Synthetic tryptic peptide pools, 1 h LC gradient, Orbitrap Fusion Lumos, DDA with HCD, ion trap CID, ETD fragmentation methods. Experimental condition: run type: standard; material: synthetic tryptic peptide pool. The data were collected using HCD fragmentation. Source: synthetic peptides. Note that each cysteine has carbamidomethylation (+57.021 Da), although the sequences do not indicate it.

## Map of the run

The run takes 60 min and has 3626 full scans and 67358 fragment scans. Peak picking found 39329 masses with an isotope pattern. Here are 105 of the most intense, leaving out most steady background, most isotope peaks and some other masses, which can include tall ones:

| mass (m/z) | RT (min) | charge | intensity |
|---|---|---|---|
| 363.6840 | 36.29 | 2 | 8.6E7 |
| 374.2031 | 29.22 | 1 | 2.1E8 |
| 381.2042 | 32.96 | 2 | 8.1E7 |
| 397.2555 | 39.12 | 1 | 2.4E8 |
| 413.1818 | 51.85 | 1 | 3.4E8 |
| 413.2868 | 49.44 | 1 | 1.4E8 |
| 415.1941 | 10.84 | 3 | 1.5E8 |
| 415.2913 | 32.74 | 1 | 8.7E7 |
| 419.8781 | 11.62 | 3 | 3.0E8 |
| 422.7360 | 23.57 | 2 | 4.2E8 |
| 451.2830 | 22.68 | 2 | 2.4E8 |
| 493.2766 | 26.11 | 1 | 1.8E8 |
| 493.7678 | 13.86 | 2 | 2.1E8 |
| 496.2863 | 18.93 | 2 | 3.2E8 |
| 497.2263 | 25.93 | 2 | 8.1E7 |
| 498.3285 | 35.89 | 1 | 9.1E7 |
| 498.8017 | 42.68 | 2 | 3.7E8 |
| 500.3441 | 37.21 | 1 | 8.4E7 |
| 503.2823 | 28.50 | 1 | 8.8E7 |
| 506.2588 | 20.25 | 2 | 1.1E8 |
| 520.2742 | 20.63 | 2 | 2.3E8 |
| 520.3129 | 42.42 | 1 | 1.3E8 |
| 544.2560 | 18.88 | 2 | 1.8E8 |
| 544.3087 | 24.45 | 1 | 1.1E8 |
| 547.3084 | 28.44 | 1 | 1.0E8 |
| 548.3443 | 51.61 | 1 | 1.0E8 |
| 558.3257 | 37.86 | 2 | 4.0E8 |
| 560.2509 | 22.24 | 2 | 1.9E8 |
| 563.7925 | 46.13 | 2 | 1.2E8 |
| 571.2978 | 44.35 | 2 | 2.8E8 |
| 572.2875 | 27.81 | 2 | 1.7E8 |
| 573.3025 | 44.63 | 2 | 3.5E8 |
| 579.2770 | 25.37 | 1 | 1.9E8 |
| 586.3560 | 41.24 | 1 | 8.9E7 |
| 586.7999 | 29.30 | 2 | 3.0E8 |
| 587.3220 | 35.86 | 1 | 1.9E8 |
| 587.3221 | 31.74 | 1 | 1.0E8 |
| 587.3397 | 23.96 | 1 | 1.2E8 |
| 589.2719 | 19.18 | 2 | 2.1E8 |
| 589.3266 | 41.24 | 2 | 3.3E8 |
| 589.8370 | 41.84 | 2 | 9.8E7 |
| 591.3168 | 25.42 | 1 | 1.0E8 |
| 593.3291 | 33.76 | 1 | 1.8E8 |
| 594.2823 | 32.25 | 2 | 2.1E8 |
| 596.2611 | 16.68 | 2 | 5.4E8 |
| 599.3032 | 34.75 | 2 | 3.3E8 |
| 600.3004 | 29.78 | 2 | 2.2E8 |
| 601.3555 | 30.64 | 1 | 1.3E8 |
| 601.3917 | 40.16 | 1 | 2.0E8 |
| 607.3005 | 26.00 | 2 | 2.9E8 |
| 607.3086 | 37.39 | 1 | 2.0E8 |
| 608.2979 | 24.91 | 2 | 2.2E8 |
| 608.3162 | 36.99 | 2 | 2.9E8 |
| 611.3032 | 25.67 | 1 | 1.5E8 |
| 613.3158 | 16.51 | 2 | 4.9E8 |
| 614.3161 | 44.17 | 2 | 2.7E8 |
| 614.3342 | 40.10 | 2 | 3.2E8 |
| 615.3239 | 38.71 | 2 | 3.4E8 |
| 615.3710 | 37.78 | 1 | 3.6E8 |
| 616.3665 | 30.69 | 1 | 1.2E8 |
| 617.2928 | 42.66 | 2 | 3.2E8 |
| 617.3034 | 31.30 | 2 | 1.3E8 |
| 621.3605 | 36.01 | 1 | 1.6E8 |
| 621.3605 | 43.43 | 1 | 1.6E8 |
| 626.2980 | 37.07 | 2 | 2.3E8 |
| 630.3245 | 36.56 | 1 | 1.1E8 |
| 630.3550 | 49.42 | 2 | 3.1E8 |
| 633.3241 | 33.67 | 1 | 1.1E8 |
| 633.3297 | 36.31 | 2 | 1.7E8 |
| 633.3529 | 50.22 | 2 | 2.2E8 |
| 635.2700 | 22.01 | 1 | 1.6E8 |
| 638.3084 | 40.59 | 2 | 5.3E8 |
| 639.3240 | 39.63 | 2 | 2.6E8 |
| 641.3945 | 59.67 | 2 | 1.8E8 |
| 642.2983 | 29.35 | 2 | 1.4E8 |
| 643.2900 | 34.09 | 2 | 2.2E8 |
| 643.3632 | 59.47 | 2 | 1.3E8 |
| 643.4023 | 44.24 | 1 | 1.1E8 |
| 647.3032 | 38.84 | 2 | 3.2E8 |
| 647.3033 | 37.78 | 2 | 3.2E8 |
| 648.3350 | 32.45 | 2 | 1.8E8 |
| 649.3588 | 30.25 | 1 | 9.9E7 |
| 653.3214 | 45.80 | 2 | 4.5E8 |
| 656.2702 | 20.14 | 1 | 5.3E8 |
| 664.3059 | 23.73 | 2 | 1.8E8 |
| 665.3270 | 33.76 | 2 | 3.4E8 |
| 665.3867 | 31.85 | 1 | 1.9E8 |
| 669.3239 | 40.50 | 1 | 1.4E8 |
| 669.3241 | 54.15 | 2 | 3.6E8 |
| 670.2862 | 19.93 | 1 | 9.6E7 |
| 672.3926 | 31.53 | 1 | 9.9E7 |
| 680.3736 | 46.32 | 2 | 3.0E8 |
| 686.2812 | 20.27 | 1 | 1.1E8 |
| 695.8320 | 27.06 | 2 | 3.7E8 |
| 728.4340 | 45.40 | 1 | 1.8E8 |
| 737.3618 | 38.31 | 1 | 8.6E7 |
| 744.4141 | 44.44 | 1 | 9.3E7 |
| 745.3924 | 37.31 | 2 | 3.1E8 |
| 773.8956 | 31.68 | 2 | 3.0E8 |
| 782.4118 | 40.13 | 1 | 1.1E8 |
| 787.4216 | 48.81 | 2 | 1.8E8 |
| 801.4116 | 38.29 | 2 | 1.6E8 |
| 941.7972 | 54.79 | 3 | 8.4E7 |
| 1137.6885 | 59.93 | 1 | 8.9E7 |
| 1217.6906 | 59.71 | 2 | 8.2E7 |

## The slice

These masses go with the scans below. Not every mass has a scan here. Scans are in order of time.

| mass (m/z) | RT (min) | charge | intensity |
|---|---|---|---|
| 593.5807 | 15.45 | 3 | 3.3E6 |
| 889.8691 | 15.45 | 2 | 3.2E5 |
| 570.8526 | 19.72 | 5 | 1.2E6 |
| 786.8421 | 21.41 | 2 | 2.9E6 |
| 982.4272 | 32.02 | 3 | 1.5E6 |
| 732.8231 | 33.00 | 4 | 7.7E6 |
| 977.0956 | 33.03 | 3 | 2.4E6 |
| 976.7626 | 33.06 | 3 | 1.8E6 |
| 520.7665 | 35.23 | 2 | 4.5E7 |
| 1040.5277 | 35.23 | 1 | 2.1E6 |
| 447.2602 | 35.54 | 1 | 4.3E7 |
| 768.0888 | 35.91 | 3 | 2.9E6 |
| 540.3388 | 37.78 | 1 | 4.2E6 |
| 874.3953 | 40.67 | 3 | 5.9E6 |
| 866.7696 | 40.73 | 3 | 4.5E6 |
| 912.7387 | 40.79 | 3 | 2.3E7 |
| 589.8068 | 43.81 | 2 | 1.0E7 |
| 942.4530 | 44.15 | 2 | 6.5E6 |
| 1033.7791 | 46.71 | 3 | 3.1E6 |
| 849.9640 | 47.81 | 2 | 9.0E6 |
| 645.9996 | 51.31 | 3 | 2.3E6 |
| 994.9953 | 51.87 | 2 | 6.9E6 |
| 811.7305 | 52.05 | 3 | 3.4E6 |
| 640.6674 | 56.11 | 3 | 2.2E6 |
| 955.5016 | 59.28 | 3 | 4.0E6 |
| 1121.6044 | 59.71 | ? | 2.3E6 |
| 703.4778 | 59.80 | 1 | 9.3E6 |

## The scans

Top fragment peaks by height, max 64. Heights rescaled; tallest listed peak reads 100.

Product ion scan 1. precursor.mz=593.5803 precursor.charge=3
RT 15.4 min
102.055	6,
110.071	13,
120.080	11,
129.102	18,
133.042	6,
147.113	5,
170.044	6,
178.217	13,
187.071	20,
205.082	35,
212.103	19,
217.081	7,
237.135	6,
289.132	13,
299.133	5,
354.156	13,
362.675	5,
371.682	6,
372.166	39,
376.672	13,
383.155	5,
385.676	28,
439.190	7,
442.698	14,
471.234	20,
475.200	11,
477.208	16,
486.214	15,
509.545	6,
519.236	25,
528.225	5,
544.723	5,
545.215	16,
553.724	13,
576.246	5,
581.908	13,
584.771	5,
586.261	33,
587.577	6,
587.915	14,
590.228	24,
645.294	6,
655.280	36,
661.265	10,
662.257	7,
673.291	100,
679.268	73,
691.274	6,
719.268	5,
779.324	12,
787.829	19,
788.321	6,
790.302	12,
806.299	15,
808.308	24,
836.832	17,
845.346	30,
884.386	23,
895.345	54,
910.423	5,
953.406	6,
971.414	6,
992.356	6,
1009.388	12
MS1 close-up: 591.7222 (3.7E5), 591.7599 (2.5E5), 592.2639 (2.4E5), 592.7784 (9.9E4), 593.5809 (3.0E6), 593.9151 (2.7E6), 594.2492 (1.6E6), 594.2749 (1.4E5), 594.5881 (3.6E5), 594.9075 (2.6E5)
Top hit: FSHVDSPNSECKGEDA (0.99)
Interpreted peaks: 673.291 = b6 | 679.268 = y6 | 895.345 = y8 | 372.166 = b3 | 655.280 = b6-H2O | 205.082 = y2 | 586.261 = b5 | 845.346 = b15 2+ | 385.676 = b7 2+ | 519.236 = y5 | 808.308 = y7 | 884.386 = b8 | 471.234 = b4 | 187.071 = y2-H2O | 787.829 = b14 2+ | 212.103 = int. PN | 836.832 = b15-NH3 2+ | 477.208 = b9-H2O 2+ | 545.215 = y10-NH3 2+ | 486.214 = b9 2+ | 442.698 = b8 2+ | 289.132 = int. CK | 553.724 = y10 2+ | 110.071 = imm H | 354.156 = b3-H2O | 376.672 = b7-H2O 2+ | 1009.388 = y9 | 790.302 = y7-H2O | 475.200 = int. ECKG | 120.080 = imm F | 661.265 = y6-H2O | 217.081 = int. SE | 439.190 = int. SHVD | 662.257 = y6-H2O M+1 | 102.055 = imm E | 788.321 = b14 2+ M+1 | 587.577 = p-H2O 3+ | 953.406 = b9-H2O | 133.042 = imm C(cam) | 992.356 = y9-NH3 | 237.135 = int. HV | 971.414 = b9 | 645.294 = a6 | 544.723 = y10-H2O 2+ | 299.133 = int. SPN

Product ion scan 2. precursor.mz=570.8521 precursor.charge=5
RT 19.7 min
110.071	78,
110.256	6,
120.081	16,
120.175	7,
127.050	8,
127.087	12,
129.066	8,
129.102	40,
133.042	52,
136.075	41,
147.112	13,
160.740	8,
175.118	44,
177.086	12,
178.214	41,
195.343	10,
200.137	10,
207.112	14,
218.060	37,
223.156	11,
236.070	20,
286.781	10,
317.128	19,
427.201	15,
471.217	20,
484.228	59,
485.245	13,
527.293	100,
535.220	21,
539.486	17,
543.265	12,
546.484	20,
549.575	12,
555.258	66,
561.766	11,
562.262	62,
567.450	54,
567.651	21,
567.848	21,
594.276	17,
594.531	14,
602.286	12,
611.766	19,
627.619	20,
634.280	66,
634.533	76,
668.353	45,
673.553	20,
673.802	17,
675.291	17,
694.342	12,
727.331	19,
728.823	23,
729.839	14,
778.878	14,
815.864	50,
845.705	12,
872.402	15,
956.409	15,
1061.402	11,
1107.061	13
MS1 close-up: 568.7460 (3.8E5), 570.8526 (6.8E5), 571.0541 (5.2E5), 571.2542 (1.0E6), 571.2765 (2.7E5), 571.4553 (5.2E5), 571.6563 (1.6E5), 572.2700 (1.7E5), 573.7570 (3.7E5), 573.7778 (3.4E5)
Top hit: CGVCGHDLAHLSSPHEHQCLAGHDR (0.99)
Interpreted peaks: 110.071 = imm H | 555.258 = y5 | 484.228 = y4 | 567.450 = p-NH3 5+ | 133.042 = a1 | 815.864 = y14 2+ | 668.353 = y6 | 175.118 = y1 | 218.060 = b2 | 728.823 = y12 2+ | 567.848 = p-NH3 5+ M+2 | 567.651 = p-NH3 5+ M+1 | 627.619 = y16 3+ | 727.331 = y19 3+ | 317.128 = b3 | 611.766 = y10 2+ | 427.201 = y3 | 956.409 = y8 | 872.402 = y15 2+ | 129.066 = int. AG

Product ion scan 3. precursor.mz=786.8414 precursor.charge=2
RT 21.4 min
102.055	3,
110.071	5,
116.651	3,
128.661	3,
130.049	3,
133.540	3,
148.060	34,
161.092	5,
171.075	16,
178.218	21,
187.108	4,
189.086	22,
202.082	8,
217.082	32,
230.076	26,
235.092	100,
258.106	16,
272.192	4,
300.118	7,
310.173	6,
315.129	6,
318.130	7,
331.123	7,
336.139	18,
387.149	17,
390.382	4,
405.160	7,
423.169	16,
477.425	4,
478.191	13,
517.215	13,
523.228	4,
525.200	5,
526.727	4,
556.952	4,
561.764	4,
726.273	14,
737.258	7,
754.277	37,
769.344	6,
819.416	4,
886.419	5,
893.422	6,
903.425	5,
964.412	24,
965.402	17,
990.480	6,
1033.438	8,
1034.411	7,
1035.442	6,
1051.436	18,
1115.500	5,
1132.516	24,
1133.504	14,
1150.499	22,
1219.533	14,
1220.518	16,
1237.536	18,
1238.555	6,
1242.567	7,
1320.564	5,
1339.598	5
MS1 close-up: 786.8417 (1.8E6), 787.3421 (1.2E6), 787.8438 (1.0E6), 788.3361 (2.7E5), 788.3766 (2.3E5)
Top hit: NDTGNDHPISVSTSE (0.99)
Interpreted peaks: 235.092 = y2 | 754.277 = b7 | 148.060 = y1 | 217.082 = y2-H2O | 230.076 = b2 | 1132.516 = b11-H2O | 964.412 = b9 | 189.086 = int. ST | 1150.499 = b11 | 336.139 = y3 | 1051.436 = b10 | 1237.536 = b12 | 965.402 = b9 M+1 | 1220.518 = b12-NH3 | 423.169 = y4 | 171.075 = int. ST-H2O | 726.273 = a7 | 1219.533 = b12-H2O | 1133.504 = b11-NH3 | 517.215 = b10-H2O 2+ | 202.082 = a2 | 1033.438 = b10-H2O | 1034.411 = b10-NH3 | 331.123 = b3 | 737.258 = b7-NH3 | 405.160 = y4-H2O | 318.130 = y3-H2O | 1242.567 = y12 | 1238.555 = b12 M+1 | 1320.564 = b13-H2O | 110.071 = imm H | 161.092 = int. ST-CO | 819.416 = y8 | 187.108 = int. SV | 102.055 = imm E | 130.049 = y1-H2O

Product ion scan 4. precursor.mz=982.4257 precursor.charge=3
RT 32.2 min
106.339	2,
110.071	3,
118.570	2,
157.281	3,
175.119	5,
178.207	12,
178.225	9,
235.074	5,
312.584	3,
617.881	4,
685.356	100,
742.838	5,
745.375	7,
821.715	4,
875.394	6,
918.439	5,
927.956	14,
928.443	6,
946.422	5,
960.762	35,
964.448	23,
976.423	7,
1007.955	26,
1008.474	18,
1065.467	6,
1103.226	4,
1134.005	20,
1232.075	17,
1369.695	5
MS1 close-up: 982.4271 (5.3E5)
Top hit: M(ox)SSCPVHDCPSWDPERLEPVETGSR picked at isotope +1 (0.90)
Interpreted peaks: 685.356 = y12 2+ | 960.762 = p-CH4SO 3+ | 1007.955 = y17 2+ | 1134.005 = y19 2+ | 1232.075 = y21 2+ | 927.956 = y16 2+ | 976.423 = p-NH3 3+ | 745.375 = y7 | 928.443 = y16 2+ M+1 | 1065.467 = y18 2+ | 1369.695 = y12 | 235.074 = b2 | 175.119 = y1 | 110.071 = imm H

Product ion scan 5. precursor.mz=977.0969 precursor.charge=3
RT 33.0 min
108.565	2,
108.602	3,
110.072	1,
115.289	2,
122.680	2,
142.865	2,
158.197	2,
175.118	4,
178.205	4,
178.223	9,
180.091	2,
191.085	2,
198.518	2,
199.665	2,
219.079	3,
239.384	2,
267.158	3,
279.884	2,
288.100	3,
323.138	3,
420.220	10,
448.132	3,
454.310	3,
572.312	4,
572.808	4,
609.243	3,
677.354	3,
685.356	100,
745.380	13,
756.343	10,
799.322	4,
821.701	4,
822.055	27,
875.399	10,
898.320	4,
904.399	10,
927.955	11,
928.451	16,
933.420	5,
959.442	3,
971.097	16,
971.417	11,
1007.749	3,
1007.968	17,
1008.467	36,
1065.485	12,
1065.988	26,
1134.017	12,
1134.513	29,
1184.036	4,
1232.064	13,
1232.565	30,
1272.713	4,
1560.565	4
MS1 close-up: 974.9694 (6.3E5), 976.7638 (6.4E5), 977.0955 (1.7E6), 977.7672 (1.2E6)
Top hit: MSSCPVHDCPSWDPERLEPVETGSR picked at isotope +1 (0.99)
Interpreted peaks: 685.356 = y12 2+ | 1008.467 = y17 2+ M+1 | 1232.565 = y21 2+ M+1 | 1134.513 = y19 2+ M+1 | 1065.988 = y18 2+ M+1 | 1007.968 = y17 2+ | 971.097 = p-NH3 3+ | 928.451 = y16 2+ M+1 | 745.380 = y7 | 1232.064 = y21 2+ | 1065.485 = y18 2+ | 1134.017 = y19 2+ | 971.417 = p-NH3 3+ M+1 | 927.955 = y16 2+ | 420.220 = y4 | 175.118 = y1 | 799.322 = b7 | 572.808 = y10 2+ M+1 | 572.312 = y10 2+ | 219.079 = b2 | 609.243 = int. PVHDC | 288.100 = b3-H2O | 448.132 = b4-H2O | 191.085 = a2 | 110.072 = imm H

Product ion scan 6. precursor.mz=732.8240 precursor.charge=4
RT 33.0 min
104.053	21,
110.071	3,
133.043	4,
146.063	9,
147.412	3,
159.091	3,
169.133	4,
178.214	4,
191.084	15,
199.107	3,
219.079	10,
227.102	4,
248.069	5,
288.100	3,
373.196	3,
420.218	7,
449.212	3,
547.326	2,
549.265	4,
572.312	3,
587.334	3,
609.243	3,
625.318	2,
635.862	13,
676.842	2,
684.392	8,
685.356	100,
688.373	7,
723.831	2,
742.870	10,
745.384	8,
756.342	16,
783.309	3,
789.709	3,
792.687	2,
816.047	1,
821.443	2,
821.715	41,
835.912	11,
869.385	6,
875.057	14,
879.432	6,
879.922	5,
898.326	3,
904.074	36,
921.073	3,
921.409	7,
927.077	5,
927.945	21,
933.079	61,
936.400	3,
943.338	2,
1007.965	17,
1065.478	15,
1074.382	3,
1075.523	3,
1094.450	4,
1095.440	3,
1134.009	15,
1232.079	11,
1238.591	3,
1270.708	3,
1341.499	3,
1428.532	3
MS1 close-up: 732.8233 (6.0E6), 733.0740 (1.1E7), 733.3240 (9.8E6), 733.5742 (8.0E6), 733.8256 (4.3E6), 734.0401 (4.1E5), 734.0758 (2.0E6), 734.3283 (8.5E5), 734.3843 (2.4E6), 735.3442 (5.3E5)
Top hit: MSSCPVHDCPSWDPERLEPVETGSR (0.99)
Interpreted peaks: 685.356 = y12 2+ | 933.079 = y24 3+ | 821.715 = y21 3+ | 904.074 = y23 3+ | 927.945 = y16 2+ | 104.053 = imm M | 1007.965 = y17 2+ | 756.342 = y19 3+ | 1065.478 = y18 2+ | 191.084 = a2 | 1134.009 = y19 2+ | 875.057 = y22 3+ | 1232.079 = y21 2+ | 835.912 = y14 2+ | 219.079 = b2 | 742.870 = y13 2+ | 745.384 = y7 | 420.218 = y4 | 879.432 = y15 2+ | 879.922 = y15 2+ M+1 | 248.069 = int. SC | 549.265 = y5 | 227.102 = int. PE | 133.043 = imm C(cam) | 572.312 = y10 2+ | 449.212 = int. PVHD | 159.091 = imm W | 110.071 = imm H | 288.100 = b3-H2O | 609.243 = int. PVHDC | 1074.382 = b9 | 373.196 = y7 2+ | 199.107 = int. PE-CO | 676.842 = y12-NH3 2+

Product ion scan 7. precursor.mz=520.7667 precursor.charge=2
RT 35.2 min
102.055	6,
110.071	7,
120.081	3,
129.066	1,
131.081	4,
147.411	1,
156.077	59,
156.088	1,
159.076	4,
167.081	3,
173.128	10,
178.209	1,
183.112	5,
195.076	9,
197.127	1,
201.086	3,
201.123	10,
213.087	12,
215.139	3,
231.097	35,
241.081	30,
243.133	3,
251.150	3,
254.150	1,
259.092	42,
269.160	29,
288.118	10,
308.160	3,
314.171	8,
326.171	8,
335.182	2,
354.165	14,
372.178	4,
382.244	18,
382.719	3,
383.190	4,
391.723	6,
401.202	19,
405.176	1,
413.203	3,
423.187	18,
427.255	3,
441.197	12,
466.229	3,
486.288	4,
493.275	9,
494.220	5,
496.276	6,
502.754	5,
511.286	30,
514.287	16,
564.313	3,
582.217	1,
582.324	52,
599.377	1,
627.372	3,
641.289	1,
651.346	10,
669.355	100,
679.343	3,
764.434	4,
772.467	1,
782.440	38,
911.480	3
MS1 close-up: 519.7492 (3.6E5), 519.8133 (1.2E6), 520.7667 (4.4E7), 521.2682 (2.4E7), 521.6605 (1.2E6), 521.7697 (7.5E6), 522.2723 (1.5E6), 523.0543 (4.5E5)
Top hit: EELSAELLH (0.99)
Interpreted peaks: 669.355 = y6 | 156.077 = y1 | 582.324 = y5 | 259.092 = b2 | 782.440 = y7 | 231.097 = a2 | 241.081 = b2-H2O | 511.286 = y4 | 269.160 = y2 | 401.202 = int. ELSA | 382.244 = y3 | 354.165 = b3-H2O | 441.197 = b4-H2O | 173.128 = int. LS-CO | 201.123 = int. LS | 651.346 = y6-H2O | 288.118 = int. SAE | 493.275 = y4-H2O | 314.171 = int. AEL | 110.071 = imm H | 391.723 = y7 2+ | 102.055 = a1 | 183.112 = int. LS-H2O | 159.076 = int. SA | 764.434 = y7-H2O | 372.178 = b3 | 131.081 = int. SA-CO | 564.313 = y5-H2O | 243.133 = int. EL | 201.086 = int. AE | 382.719 = y7-H2O 2+ | 427.255 = int. AELL | 251.150 = y2-H2O | 911.480 = y8 | 215.139 = int. EL-CO | 335.182 = y6 2+

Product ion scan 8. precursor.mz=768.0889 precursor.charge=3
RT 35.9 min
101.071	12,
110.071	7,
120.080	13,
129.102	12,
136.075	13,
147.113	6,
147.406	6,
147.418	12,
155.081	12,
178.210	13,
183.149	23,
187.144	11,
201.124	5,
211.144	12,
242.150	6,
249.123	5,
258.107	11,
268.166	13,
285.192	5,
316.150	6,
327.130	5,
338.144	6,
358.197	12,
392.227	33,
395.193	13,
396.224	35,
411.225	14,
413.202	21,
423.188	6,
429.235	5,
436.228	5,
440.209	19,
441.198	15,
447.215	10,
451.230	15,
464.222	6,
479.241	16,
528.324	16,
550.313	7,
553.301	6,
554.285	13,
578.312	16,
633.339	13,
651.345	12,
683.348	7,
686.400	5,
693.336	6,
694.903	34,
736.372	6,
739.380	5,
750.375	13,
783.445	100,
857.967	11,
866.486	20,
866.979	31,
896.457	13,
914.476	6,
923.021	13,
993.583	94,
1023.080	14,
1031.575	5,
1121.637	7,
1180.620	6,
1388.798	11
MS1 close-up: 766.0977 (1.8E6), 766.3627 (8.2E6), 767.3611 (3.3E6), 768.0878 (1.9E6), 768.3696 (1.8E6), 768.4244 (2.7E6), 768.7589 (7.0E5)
Top hit: QESILGQGTPGLQPLPGTPRQK (0.90)
Interpreted peaks: 783.445 = y7 | 993.583 = y9 | 396.224 = int. PGLQ | 694.903 = y13 2+ | 392.227 = y7 2+ | 866.979 = y17 2+ M+1 | 183.149 = int. PL-CO | 866.486 = y17 2+ | 440.209 = b4-H2O | 528.324 = y4 | 441.198 = b4-NH3 | 1023.080 = y20 2+ | 554.285 = b5-NH3 | 268.166 = int. PGL | 923.021 = y18 2+ | 155.081 = int. PG | 129.102 = y1-H2O | 101.071 = a1 | 211.144 = int. PL | 258.107 = b2 | 857.967 = y17-NH3 2+ | 1388.798 = y13 | 1121.637 = y10 | 147.113 = y1 | 242.150 = int. LQ | 553.301 = b5-H2O | 201.124 = int. SI | 327.130 = b3-H2O | 686.400 = y6

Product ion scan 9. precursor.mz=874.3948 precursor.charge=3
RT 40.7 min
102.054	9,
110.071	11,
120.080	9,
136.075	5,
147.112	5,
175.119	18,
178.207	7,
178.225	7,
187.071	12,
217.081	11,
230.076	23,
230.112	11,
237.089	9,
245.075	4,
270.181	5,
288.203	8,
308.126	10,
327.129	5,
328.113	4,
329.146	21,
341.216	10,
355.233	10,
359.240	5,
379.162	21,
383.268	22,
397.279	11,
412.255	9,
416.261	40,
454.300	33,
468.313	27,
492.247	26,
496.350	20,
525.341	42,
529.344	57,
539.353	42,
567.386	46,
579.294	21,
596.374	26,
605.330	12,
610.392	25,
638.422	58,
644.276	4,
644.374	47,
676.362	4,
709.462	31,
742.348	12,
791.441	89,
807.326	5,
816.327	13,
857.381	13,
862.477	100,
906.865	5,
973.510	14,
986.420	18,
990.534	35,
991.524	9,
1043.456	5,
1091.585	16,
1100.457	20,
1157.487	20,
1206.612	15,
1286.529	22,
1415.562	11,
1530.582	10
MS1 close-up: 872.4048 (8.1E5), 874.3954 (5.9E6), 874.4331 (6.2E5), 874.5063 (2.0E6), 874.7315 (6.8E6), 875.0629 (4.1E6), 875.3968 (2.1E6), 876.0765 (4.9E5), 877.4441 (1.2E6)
Top hit: NVIHYDDEGGGEEDTQAFDIGALR (0.99)
Interpreted peaks: 862.477 = y8 | 791.441 = y7 | 529.344 = y5 | 644.374 = y6 | 416.261 = y4 | 990.534 = y9 | 1286.529 = b12 | 1100.457 = b10 | 1157.487 = b11 | 986.420 = b8 | 175.119 = y1 | 1091.585 = y10 | 1206.612 = y11 | 973.510 = y9-NH3 | 857.381 = b7 | 816.327 = b15 2+ | 187.071 = int. EG | 742.348 = b6 | 1415.562 = b13 | 110.071 = imm H | 217.081 = int. DT | 230.112 = int. TQ | 1530.582 = b14 | 355.233 = int. IGAL | 102.054 = imm E | 991.524 = y9 M+1 | 120.080 = imm F | 288.203 = y2 | 359.240 = y3 | 807.326 = b15-H2O 2+ | 906.865 = b17-H2O 2+ | 136.075 = imm Y | 245.075 = int. DE

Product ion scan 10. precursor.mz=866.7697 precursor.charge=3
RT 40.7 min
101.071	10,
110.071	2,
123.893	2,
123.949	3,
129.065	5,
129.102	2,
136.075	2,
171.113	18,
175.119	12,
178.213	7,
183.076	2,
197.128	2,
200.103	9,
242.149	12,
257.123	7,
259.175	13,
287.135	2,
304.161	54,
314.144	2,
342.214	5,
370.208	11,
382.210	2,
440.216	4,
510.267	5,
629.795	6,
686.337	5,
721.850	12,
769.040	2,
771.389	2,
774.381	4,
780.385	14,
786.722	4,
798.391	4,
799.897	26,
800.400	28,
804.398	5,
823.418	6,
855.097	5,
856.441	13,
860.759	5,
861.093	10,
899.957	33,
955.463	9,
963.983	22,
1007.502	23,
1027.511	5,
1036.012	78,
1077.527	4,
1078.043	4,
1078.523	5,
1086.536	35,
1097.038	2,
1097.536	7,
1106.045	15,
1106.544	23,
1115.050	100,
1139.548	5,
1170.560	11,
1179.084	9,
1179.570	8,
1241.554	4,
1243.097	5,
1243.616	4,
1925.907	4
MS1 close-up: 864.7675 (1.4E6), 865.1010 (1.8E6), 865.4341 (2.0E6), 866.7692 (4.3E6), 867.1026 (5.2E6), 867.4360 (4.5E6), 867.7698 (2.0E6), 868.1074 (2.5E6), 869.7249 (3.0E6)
Top hit: LGAQGTGSQSLGVAISTRSFFNDER (0.99)
Interpreted peaks: 1115.050 = y21 2+ | 1036.012 = y19 2+ | 304.161 = y2 | 1086.536 = y20 2+ | 899.957 = y16 2+ | 800.400 = y14 2+ M+1 | 799.897 = y14 2+ | 1106.544 = y21-NH3 2+ | 1007.502 = y18 2+ | 963.983 = y17 2+ | 171.113 = b2 | 1106.045 = y21-H2O 2+ | 856.441 = y15 2+ | 721.850 = y12 2+ | 242.149 = b3 | 175.119 = y1 | 1170.560 = y22-NH3 2+ | 370.208 = b4 | 101.071 = imm Q | 861.093 = p-NH3 3+ | 200.103 = int. AQ | 955.463 = y17-NH3 2+ | 1179.084 = y22 2+ | 1179.570 = y22 2+ M+1 | 257.123 = int. GAQ | 629.795 = y10 2+ | 860.759 = p-H2O 3+ | 686.337 = y11 2+ | 1243.097 = y24 2+ | 129.065 = int. GA | 510.267 = b6-H2O | 342.214 = a4 | 1243.616 = y24 2+ M+1 | 1077.527 = y20-H2O 2+ | 1241.554 = y10-NH3 | 1078.043 = y20-H2O 2+ M+1 | 314.144 = int. GAQG | 287.135 = y2-NH3 | 771.389 = y13 2+

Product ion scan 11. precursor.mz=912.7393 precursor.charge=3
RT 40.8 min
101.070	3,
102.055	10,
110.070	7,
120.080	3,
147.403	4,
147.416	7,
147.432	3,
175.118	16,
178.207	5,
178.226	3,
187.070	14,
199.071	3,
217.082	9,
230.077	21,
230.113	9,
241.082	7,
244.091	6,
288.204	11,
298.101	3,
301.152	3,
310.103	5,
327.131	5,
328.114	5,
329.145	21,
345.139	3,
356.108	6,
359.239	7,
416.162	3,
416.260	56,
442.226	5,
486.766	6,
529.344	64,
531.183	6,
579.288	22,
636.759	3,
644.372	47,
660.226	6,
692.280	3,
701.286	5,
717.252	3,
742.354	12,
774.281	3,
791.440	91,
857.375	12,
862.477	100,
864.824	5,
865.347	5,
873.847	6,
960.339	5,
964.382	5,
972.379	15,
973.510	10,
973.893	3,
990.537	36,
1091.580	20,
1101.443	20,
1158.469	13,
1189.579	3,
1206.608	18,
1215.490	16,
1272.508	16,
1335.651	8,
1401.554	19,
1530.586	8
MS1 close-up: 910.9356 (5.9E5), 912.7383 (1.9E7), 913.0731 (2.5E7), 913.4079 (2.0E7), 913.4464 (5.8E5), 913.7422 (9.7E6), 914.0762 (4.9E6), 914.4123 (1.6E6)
Compared with scan 9, this peptide measures about 115.03 Da heavier. Recurring here: that scan's y4, y5, y6, y7, y8, y9, y10 and y11. Shifted by that mass: scan 9's b6 to 857.375 (b7 here), b8 to 1101.443 (b9 here), b10 to 1215.490 (b11 here), b11 to 1272.508 (b12 here), b12 to 1401.554 (b13 here).
Top hit: DNVIHYDDEGGGEEDTQAFDIGALR (0.99)
Interpreted peaks: 862.477 = y8 | 791.440 = y7 | 529.344 = y5 | 416.260 = y4 | 644.372 = y6 | 990.537 = y9 | 579.288 = b5 | 329.145 = b3 | 230.077 = b2 | 1091.580 = y10 | 1101.443 = b9 | 1401.554 = b13 | 1206.608 = y11 | 175.118 = y1 | 1215.490 = b11 | 1272.508 = b12 | 187.070 = int. EG | 1158.469 = b10 | 857.375 = b7 | 742.354 = b6 | 288.204 = y2 | 973.510 = y9-NH3 | 102.055 = imm E | 217.082 = int. DT | 230.113 = int. TQ | 1530.586 = b14 | 1335.651 = y12 | 110.070 = imm H | 359.239 = y3 | 531.183 = int. HYDD | 873.847 = b16 2+ | 486.766 = y9-H2O 2+ | 244.091 = int. EGG | 442.226 = b4 | 964.382 = b18-H2O 2+ | 864.824 = b16-H2O 2+ | 701.286 = b13 2+ | 327.131 = int. DTQ-H2O | 1189.579 = y11-NH3 | 345.139 = int. DTQ | 120.080 = imm F | 636.759 = b12 2+ | 416.162 = int. HYD | 101.070 = imm Q | 301.152 = a3 | 199.071 = int. DT-H2O | 692.280 = b13-H2O 2+

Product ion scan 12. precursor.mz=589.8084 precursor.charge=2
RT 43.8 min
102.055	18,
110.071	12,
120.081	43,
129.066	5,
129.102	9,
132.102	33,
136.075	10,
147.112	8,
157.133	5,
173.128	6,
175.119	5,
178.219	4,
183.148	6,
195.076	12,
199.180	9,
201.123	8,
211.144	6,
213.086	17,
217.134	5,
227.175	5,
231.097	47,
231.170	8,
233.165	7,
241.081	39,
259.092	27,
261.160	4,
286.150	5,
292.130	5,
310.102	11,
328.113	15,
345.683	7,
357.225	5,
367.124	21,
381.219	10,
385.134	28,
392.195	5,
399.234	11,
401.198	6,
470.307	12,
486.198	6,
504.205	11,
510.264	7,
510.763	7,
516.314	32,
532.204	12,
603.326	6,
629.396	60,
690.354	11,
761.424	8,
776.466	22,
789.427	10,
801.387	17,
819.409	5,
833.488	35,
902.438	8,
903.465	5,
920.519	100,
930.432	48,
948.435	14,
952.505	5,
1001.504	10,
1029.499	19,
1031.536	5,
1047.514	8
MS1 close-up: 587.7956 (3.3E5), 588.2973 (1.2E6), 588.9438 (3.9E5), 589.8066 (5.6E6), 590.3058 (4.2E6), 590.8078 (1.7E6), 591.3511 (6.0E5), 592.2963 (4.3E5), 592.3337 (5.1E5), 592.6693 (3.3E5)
Top hit: EESGFLREVL (0.99)
Interpreted peaks: 920.519 = y8 | 629.396 = y5 | 930.432 = b8-H2O | 231.097 = a2 | 120.081 = imm F | 241.081 = b2-H2O | 833.488 = y7 | 132.102 = y1 | 516.314 = y4 | 385.134 = b4-H2O | 259.092 = b2 | 776.466 = y6 | 1029.499 = b9-H2O | 102.055 = a1 | 801.387 = b7-H2O | 328.113 = b3-H2O | 948.435 = b8 | 532.204 = b5-H2O | 399.234 = int. LRE | 381.219 = int. LRE-H2O | 231.170 = y2 | 1047.514 = b9 | 233.165 = int. FL-CO | 401.198 = b7-H2O 2+ | 292.130 = int. SGF | 286.150 = int. RE | 261.160 = int. FL

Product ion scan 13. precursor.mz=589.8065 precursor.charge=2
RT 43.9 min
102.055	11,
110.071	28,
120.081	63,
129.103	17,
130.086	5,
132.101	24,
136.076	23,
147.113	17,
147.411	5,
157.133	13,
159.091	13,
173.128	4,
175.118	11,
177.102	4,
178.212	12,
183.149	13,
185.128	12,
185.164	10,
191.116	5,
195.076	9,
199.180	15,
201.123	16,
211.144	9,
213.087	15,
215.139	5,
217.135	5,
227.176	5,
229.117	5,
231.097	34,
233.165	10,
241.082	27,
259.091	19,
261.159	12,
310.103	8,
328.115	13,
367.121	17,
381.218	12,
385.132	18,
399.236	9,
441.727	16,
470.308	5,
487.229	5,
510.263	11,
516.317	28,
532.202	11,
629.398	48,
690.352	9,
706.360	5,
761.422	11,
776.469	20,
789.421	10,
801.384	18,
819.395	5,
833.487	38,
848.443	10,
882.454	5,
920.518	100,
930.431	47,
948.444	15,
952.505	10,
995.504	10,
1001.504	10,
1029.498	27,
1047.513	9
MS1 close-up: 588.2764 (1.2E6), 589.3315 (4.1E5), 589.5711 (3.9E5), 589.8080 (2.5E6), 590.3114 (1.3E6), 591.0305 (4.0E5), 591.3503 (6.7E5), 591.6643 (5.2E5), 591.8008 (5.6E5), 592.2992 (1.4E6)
The same precursor as scan 12 and at about the same time. Recurring here: that scan's b8, b9, y1, y4, y5, y6, y7 and y8.
Top hit: EESGFLREVL (0.99)
Interpreted peaks: 920.518 = y8 | 120.081 = imm F | 629.398 = y5 | 930.431 = b8-H2O | 833.487 = y7 | 231.097 = a2 | 516.317 = y4 | 241.082 = b2-H2O | 1029.498 = b9-H2O | 132.101 = y1 | 776.469 = y6 | 259.091 = b2 | 385.132 = b4-H2O | 801.384 = b7-H2O | 201.123 = int. EV-CO | 948.444 = b8 | 328.115 = b3-H2O | 381.218 = int. LRE-H2O | 261.159 = int. FL | 102.055 = a1 | 532.202 = b5-H2O | 233.165 = int. FL-CO | 399.236 = int. LRE | 1047.513 = b9 | 229.117 = int. EV | 819.395 = b7

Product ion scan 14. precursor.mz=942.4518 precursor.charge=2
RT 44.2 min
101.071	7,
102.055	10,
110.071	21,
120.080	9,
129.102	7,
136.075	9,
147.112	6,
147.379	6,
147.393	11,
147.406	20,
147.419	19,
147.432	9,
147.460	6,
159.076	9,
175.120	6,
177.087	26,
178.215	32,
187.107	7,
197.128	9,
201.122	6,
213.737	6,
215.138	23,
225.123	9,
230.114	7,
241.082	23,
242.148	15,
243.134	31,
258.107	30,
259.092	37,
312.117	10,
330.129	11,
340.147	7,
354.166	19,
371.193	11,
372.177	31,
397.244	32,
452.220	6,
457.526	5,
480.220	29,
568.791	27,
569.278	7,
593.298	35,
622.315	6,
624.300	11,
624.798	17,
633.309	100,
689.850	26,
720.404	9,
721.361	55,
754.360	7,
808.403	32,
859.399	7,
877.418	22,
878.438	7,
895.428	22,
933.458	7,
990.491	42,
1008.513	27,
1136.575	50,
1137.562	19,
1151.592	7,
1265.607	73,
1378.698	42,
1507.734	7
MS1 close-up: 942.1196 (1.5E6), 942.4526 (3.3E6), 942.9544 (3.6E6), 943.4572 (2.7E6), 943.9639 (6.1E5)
Top hit: DVQHLQSSLQELEEASA (0.99)
Interpreted peaks: 633.309 = b11 2+ | 1265.607 = b11 | 721.361 = b6 | 1136.575 = b10 | 990.491 = b9-H2O | 1378.698 = b12 | 259.092 = int. EE | 593.298 = b5 | 808.403 = b7 | 243.134 = int. EL | 372.177 = int. ELE | 258.107 = int. QE | 480.220 = b4 | 568.791 = b10 2+ | 1008.513 = b9 | 689.850 = b12 2+ | 177.087 = y2 | 241.082 = int. EE-H2O | 215.138 = int. EL-CO | 877.418 = b8-H2O | 895.428 = b8 | 110.071 = imm H | 354.166 = int. ELE-H2O | 1137.562 = b10 M+1 | 624.798 = b11-NH3 2+ | 242.148 = int. LQ | 371.193 = int. LQE | 624.300 = b11-H2O 2+ | 330.129 = int. EEA | 102.055 = imm E | 312.117 = int. EEA-H2O | 225.123 = int. EL-H2O | 159.076 = y2-H2O | 1507.734 = b13 | 230.114 = y3-H2O | 101.071 = imm Q | 754.360 = b13 2+ | 187.107 = a2 | 933.458 = p-H2O 2+ | 452.220 = a4 | 201.122 = int. SL

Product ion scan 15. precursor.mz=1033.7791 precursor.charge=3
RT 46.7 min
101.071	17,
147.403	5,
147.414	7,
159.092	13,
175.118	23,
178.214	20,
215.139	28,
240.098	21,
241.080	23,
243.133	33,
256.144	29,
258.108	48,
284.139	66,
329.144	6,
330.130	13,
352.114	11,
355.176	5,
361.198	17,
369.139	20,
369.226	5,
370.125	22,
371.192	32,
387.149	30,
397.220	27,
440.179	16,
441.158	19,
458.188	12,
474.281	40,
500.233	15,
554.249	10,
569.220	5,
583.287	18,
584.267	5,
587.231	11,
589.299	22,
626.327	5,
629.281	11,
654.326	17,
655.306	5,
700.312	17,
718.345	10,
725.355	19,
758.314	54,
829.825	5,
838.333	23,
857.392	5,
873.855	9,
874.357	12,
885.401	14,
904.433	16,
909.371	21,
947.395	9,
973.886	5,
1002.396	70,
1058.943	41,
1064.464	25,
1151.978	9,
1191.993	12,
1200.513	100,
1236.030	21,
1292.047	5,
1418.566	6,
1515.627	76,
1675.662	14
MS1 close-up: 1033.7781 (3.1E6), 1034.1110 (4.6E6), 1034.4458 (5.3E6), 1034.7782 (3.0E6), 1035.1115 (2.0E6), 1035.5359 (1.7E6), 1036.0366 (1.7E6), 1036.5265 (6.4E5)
Top hit: LEQEEAPWIGEAACPGCHCWEDIWR (0.99)
Interpreted peaks: 1200.513 = y19 2+ | 1515.627 = y11 | 1002.396 = y16 2+ | 284.139 = int. PW | 758.314 = y11 2+ | 258.108 = int. EQ | 1058.943 = y17 2+ | 474.281 = y3 | 243.133 = b2 | 371.192 = b3 | 387.149 = int. EQE | 256.144 = int. PW-CO | 215.139 = a2 | 397.220 = int. PWI | 1064.464 = y7 | 838.333 = y12 2+ | 175.118 = y1 | 589.299 = y4 | 1236.030 = y20 2+ | 240.098 = int. EQ-H2O | 909.371 = y14 2+ | 369.139 = int. EQE-H2O | 583.287 = int. PWIGE | 654.326 = int. PWIGEA | 101.071 = imm Q | 700.312 = b6 | 361.198 = y2 | 904.433 = y6 | 500.233 = b4 | 1675.662 = y12 | 159.092 = imm W | 330.130 = int. EEA | 874.357 = y13 2+ M+1 | 1191.993 = y19-NH3 2+ | 458.188 = int. QEEA | 629.281 = b5 | 718.345 = y5 | 1151.978 = y18 2+ | 873.855 = y13 2+ | 329.144 = int. GEAA | 1418.566 = y10 | 355.176 = int. APW | 829.825 = y12-NH3 2+ | 973.886 = y15 2+ | 1292.047 = y21-NH3 2+

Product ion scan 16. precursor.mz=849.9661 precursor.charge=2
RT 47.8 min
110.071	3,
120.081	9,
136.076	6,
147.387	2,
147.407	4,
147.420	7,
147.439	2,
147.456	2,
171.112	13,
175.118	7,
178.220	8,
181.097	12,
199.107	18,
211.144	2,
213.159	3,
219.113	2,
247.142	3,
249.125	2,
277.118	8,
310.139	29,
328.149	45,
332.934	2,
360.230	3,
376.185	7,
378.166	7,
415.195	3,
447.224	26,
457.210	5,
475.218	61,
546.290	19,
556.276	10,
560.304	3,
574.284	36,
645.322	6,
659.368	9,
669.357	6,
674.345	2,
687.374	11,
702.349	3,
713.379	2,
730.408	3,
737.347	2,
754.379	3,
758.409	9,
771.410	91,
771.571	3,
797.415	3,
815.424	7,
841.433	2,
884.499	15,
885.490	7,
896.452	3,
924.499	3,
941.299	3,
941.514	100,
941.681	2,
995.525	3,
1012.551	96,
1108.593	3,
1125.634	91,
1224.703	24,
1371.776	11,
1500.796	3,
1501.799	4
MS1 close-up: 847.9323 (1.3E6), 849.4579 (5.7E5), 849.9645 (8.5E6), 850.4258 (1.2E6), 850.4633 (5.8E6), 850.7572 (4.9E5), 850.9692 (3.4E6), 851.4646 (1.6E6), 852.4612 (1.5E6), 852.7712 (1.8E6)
Top hit: PTEFVLAGLPNLNSAR (0.99)
Interpreted peaks: 941.514 = y9 | 1012.551 = y10 | 771.410 = y7 | 1125.634 = y11 | 475.218 = b4 | 328.149 = b3 | 574.284 = b5 | 310.139 = b3-H2O | 447.224 = y4 | 1224.703 = y12 | 546.290 = a5 | 199.107 = b2 | 884.499 = y8 | 171.112 = a2 | 181.097 = b2-H2O | 687.374 = b6 | 1371.776 = y13 | 556.276 = b5-H2O | 758.409 = b7 | 659.368 = a6 | 120.081 = imm F | 277.118 = int. EF | 378.166 = int. TEF | 815.424 = b8 | 175.118 = y1 | 885.490 = y8 M+1 | 376.185 = int. EFV | 669.357 = b6-H2O | 457.210 = b4-H2O | 1501.799 = y14 M+1 | 560.304 = y5 | 754.379 = y7-NH3 | 730.408 = a7 | 1500.796 = y14 | 247.142 = int. FV | 995.525 = y10-NH3 | 360.230 = int. FVL | 1108.593 = y11-NH3 | 213.159 = int. VL | 797.415 = b8-H2O | 924.499 = y9-NH3 | 211.144 = int. LP | 841.433 = p-NH3 2+ | 249.125 = int. EF-CO | 674.345 = y6

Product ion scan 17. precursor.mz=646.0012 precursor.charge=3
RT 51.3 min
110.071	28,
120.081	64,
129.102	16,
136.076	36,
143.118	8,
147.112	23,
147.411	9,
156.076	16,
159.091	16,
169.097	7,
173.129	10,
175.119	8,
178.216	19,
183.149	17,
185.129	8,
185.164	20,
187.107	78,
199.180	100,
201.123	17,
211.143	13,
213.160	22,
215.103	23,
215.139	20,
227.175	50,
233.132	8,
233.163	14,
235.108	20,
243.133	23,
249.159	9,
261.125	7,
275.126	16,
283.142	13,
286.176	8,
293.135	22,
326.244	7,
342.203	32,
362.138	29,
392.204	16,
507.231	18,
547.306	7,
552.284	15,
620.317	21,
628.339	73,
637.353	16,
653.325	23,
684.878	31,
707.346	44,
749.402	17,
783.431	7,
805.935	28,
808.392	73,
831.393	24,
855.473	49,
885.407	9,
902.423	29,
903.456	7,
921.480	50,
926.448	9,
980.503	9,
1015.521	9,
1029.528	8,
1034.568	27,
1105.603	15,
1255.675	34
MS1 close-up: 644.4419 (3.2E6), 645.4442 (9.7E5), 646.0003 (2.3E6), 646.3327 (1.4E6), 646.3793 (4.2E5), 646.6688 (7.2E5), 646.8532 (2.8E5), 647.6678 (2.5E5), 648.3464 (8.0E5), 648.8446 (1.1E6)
Top hit: DVM(ox)LENLALLTSLDVHH (0.99)
Interpreted peaks: 187.107 = a2 | 808.392 = y7 | 921.480 = y8 | 707.346 = y6 | 902.423 = b8 | 362.138 = b3 | 110.071 = imm H | 1034.568 = y9 | 831.393 = b7 | 215.103 = b2 | 293.135 = y2 | 620.317 = y5 | 507.231 = y4 | 275.126 = y2-H2O | 156.076 = y1 | 392.204 = y3 | 1105.603 = y10 | 885.407 = b8-NH3 | 1015.521 = b9 | 903.456 = y8-H2O

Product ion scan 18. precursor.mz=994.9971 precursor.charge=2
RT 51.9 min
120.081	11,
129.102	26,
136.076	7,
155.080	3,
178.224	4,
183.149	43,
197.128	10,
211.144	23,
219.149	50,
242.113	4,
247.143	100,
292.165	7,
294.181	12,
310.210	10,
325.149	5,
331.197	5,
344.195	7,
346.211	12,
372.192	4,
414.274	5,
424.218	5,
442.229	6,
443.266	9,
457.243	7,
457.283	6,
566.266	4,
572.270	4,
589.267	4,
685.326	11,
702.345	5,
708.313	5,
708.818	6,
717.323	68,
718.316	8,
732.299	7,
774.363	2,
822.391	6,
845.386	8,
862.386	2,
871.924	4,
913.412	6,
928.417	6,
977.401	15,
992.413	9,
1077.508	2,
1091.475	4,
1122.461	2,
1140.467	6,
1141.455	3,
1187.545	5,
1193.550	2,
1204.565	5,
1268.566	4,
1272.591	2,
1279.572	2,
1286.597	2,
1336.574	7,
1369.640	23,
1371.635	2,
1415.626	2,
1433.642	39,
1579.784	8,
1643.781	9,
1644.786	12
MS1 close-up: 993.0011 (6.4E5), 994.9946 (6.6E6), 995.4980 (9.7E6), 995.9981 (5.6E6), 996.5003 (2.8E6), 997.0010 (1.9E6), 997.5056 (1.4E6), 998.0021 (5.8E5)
Top hit: VFVPLPGSTVM(ox)LCDYKF (0.99)
Interpreted peaks: 247.143 = b2 | 717.323 = y12 2+ | 219.149 = a2 | 183.149 = int. PL-CO | 1433.642 = y12 | 1369.640 = y12-CH4SO | 211.144 = int. PL | 294.181 = y2 | 1644.786 = y14 M+1 | 346.211 = b3 | 120.081 = imm F | 685.326 = y12-CH4SO 2+ | 197.128 = int. VP | 310.210 = int. VPL | 1643.781 = y14 | 443.266 = b4 | 992.413 = y7 | 1579.784 = y14-CH4SO | 845.386 = y6 | 1336.574 = y11 | 457.243 = y3 | 344.195 = int. FVP | 136.076 = imm Y | 732.299 = y5 | 292.165 = int. YK | 708.818 = y12-NH3 2+ | 822.391 = y14 2+ | 928.417 = y7-CH4SO | 442.229 = int. PGSTV | 457.283 = int. FVPL | 708.313 = y12-H2O 2+ | 242.113 = int. PGS | 871.924 = y15 2+ | 589.267 = int. PGSTVM(ox) | 1091.475 = y8 | 572.270 = y4 | 155.080 = int. PG | 1279.572 = y10 | 1415.626 = y12-H2O | 1272.591 = y11-CH4SO

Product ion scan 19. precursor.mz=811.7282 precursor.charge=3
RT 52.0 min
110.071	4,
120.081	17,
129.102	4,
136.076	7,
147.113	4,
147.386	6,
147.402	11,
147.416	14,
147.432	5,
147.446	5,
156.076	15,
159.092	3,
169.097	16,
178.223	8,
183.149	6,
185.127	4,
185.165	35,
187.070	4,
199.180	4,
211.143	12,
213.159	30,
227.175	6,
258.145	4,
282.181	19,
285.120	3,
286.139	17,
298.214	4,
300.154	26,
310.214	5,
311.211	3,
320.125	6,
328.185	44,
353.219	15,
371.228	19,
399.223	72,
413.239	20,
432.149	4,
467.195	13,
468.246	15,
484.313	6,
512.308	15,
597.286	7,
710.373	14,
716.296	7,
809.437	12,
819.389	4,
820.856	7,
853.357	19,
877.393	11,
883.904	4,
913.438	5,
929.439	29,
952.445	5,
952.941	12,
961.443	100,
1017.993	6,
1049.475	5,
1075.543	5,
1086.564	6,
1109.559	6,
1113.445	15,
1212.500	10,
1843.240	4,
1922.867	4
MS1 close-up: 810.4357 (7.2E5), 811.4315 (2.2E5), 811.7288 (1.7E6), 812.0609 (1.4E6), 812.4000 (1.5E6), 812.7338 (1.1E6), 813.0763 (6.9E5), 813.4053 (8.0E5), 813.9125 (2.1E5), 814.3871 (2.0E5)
Top hit: LVDAIPALADELVMEHGNLM(ox)EH (0.99)
Interpreted peaks: 961.443 = y17 2+ | 399.223 = b4 | 328.185 = b3 | 185.165 = a2 | 213.159 = b2 | 929.439 = y17-CH4SO 2+ | 300.154 = int. DAI | 853.357 = y7 | 282.181 = int. AIP | 371.228 = a4 | 286.139 = int. VDA | 169.097 = int. PA | 512.308 = b5 | 156.076 = y1 | 353.219 = int. AIPA | 1113.445 = y9 | 468.246 = int. PALAD | 952.941 = y17-NH3 2+ | 211.143 = int. IP | 877.393 = y15 2+ | 1212.500 = y10 | 820.856 = y14 2+ | 716.296 = y6 | 597.286 = int. PALADE | 1017.993 = y18 2+ | 484.313 = a5 | 183.149 = int. IP-CO | 952.445 = y17-H2O 2+ | 187.070 = int. DA | 110.071 = imm H | 185.127 = int. AI | 432.149 = y3 | 285.120 = y2

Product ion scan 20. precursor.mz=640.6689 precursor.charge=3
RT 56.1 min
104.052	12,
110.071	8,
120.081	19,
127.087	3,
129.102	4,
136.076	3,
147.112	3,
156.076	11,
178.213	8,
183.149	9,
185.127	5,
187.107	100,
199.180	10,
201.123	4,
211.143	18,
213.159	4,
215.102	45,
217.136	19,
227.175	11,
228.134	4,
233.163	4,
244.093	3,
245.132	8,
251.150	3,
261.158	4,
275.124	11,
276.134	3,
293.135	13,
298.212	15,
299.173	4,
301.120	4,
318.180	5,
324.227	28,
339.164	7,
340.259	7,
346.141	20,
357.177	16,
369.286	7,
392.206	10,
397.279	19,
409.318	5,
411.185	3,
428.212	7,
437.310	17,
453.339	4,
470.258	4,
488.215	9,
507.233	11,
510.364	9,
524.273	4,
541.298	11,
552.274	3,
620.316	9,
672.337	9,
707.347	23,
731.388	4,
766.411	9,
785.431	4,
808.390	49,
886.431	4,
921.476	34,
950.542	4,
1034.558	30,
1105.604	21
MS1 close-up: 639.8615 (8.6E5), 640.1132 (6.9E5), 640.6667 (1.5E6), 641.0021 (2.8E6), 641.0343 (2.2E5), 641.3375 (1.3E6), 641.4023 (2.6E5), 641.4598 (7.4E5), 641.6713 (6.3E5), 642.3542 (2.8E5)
Compared with scan 17, this peptide measures about 16.00 Da lighter. The peaks in common include that scan's y3, y4, y5, y6, y7, y8, y9 and y10. Moved by the same mass: scan 17's b3 to 346.141, b8 to 886.431.
Top hit: DVMLENLALLTSLDVHH (0.99)
Interpreted peaks: 187.107 = a2 | 808.390 = y7 | 215.102 = b2 | 921.476 = y8 | 1034.558 = y9 | 707.347 = y6 | 1105.604 = y10 | 346.141 = b3 | 217.136 = int. ML-CO | 357.177 = int. LEN | 298.212 = int. LAL | 293.135 = y2 | 104.052 = imm M | 156.076 = y1 | 227.175 = int. LL | 275.124 = y2-H2O | 507.233 = y4 | 392.206 = y3 | 199.180 = int. LL-CO | 620.316 = y5 | 488.215 = int. MLEN | 245.132 = int. ML | 110.071 = imm H | 428.212 = int. ENLA | 339.164 = int. LEN-H2O | 185.127 = int. LA | 299.173 = int. NLA | 228.134 = int. NL | 731.388 = y13 2+ | 886.431 = b8 | 201.123 = int. SL | 470.258 = int. LENL | 244.093 = int. EN

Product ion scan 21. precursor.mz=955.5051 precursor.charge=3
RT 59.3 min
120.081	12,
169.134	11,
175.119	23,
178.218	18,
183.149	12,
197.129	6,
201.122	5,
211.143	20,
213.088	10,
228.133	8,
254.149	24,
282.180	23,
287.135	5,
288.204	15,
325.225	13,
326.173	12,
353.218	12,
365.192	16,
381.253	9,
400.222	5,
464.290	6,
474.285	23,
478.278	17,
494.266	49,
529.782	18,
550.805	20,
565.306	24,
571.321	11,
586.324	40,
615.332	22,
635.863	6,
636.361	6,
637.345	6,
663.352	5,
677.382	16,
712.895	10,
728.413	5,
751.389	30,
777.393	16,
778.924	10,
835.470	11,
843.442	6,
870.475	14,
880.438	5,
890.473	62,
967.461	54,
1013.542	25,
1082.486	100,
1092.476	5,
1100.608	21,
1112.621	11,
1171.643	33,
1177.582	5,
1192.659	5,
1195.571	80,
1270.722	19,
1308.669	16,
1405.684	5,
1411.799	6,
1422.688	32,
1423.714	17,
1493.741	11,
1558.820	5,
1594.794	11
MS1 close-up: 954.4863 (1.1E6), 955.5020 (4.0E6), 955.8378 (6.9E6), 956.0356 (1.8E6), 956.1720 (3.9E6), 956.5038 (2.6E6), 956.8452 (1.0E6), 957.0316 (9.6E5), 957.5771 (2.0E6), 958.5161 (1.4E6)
Top hit: LNHLSPDLPLAVTANLIDSENYWLR (0.99)
Interpreted peaks: 1082.486 = y8 | 1195.571 = y9 | 890.473 = b8 | 967.461 = y7 | 494.266 = b9 2+ | 586.324 = b11 2+ | 1171.643 = b11 | 1422.688 = y11 | 751.389 = y5 | 565.306 = b5 | 282.180 = int. PLA | 175.119 = y1 | 474.285 = y3 | 1100.608 = b10 | 211.143 = int. LP | 550.805 = b10 2+ | 1270.722 = b12 | 478.278 = b4 | 1423.714 = y11 M+1 | 677.382 = b13-H2O 2+ | 777.393 = b7 | 365.192 = b3 | 1308.669 = y10 | 288.204 = y2 | 326.173 = int. PDL | 183.149 = int. LP-CO | 1493.741 = y12 | 1594.794 = y13 | 835.470 = b16 2+ | 213.088 = int. PD | 712.895 = b14-H2O 2+ | 778.924 = b15 2+ | 381.253 = int. PLAV | 228.133 = b2 | 636.361 = b12 2+ M+1 | 635.863 = b12 2+ | 637.345 = y4 | 880.438 = y6 | 1177.582 = y9-H2O | 400.222 = int. TANL | 1405.684 = y11-NH3 | 201.122 = int. LS | 287.135 = int. TAN

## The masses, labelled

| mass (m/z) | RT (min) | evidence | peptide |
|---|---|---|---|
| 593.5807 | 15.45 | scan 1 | FSHVDSPNSECKGEDA |
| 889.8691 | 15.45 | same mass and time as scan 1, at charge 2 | FSHVDSPNSECKGEDA |
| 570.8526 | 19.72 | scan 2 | CGVCGHDLAHLSSPHEHQCLAGHDR |
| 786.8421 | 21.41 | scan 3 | NDTGNDHPISVSTSE |
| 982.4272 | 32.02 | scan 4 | M(ox)SSCPVHDCPSWDPERLEPVETGSR picked at isotope +1 |
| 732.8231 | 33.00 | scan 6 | MSSCPVHDCPSWDPERLEPVETGSR |
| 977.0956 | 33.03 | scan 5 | MSSCPVHDCPSWDPERLEPVETGSR picked at isotope +1 |
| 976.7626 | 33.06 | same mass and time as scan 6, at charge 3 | MSSCPVHDCPSWDPERLEPVETGSR |
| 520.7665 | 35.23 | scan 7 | EELSAELLH |
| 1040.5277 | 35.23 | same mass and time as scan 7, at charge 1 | EELSAELLH |
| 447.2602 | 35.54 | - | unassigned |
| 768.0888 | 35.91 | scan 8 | QESILGQGTPGLQPLPGTPRQK |
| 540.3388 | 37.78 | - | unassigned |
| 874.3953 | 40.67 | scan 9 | NVIHYDDEGGGEEDTQAFDIGALR |
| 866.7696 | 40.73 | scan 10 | LGAQGTGSQSLGVAISTRSFFNDER |
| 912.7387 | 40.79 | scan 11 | DNVIHYDDEGGGEEDTQAFDIGALR |
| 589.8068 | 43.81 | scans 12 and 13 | EESGFLREVL |
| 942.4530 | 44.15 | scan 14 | DVQHLQSSLQELEEASA |
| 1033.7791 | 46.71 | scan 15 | LEQEEAPWIGEAACPGCHCWEDIWR |
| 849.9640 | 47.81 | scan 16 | PTEFVLAGLPNLNSAR |
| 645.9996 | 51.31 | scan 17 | DVM(ox)LENLALLTSLDVHH |
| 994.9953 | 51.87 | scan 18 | VFVPLPGSTVM(ox)LCDYKF |
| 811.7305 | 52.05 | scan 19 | LVDAIPALADELVMEHGNLM(ox)EH |
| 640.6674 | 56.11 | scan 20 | DVMLENLALLTSLDVHH |
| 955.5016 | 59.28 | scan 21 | LNHLSPDLPLAVTANLIDSENYWLR |
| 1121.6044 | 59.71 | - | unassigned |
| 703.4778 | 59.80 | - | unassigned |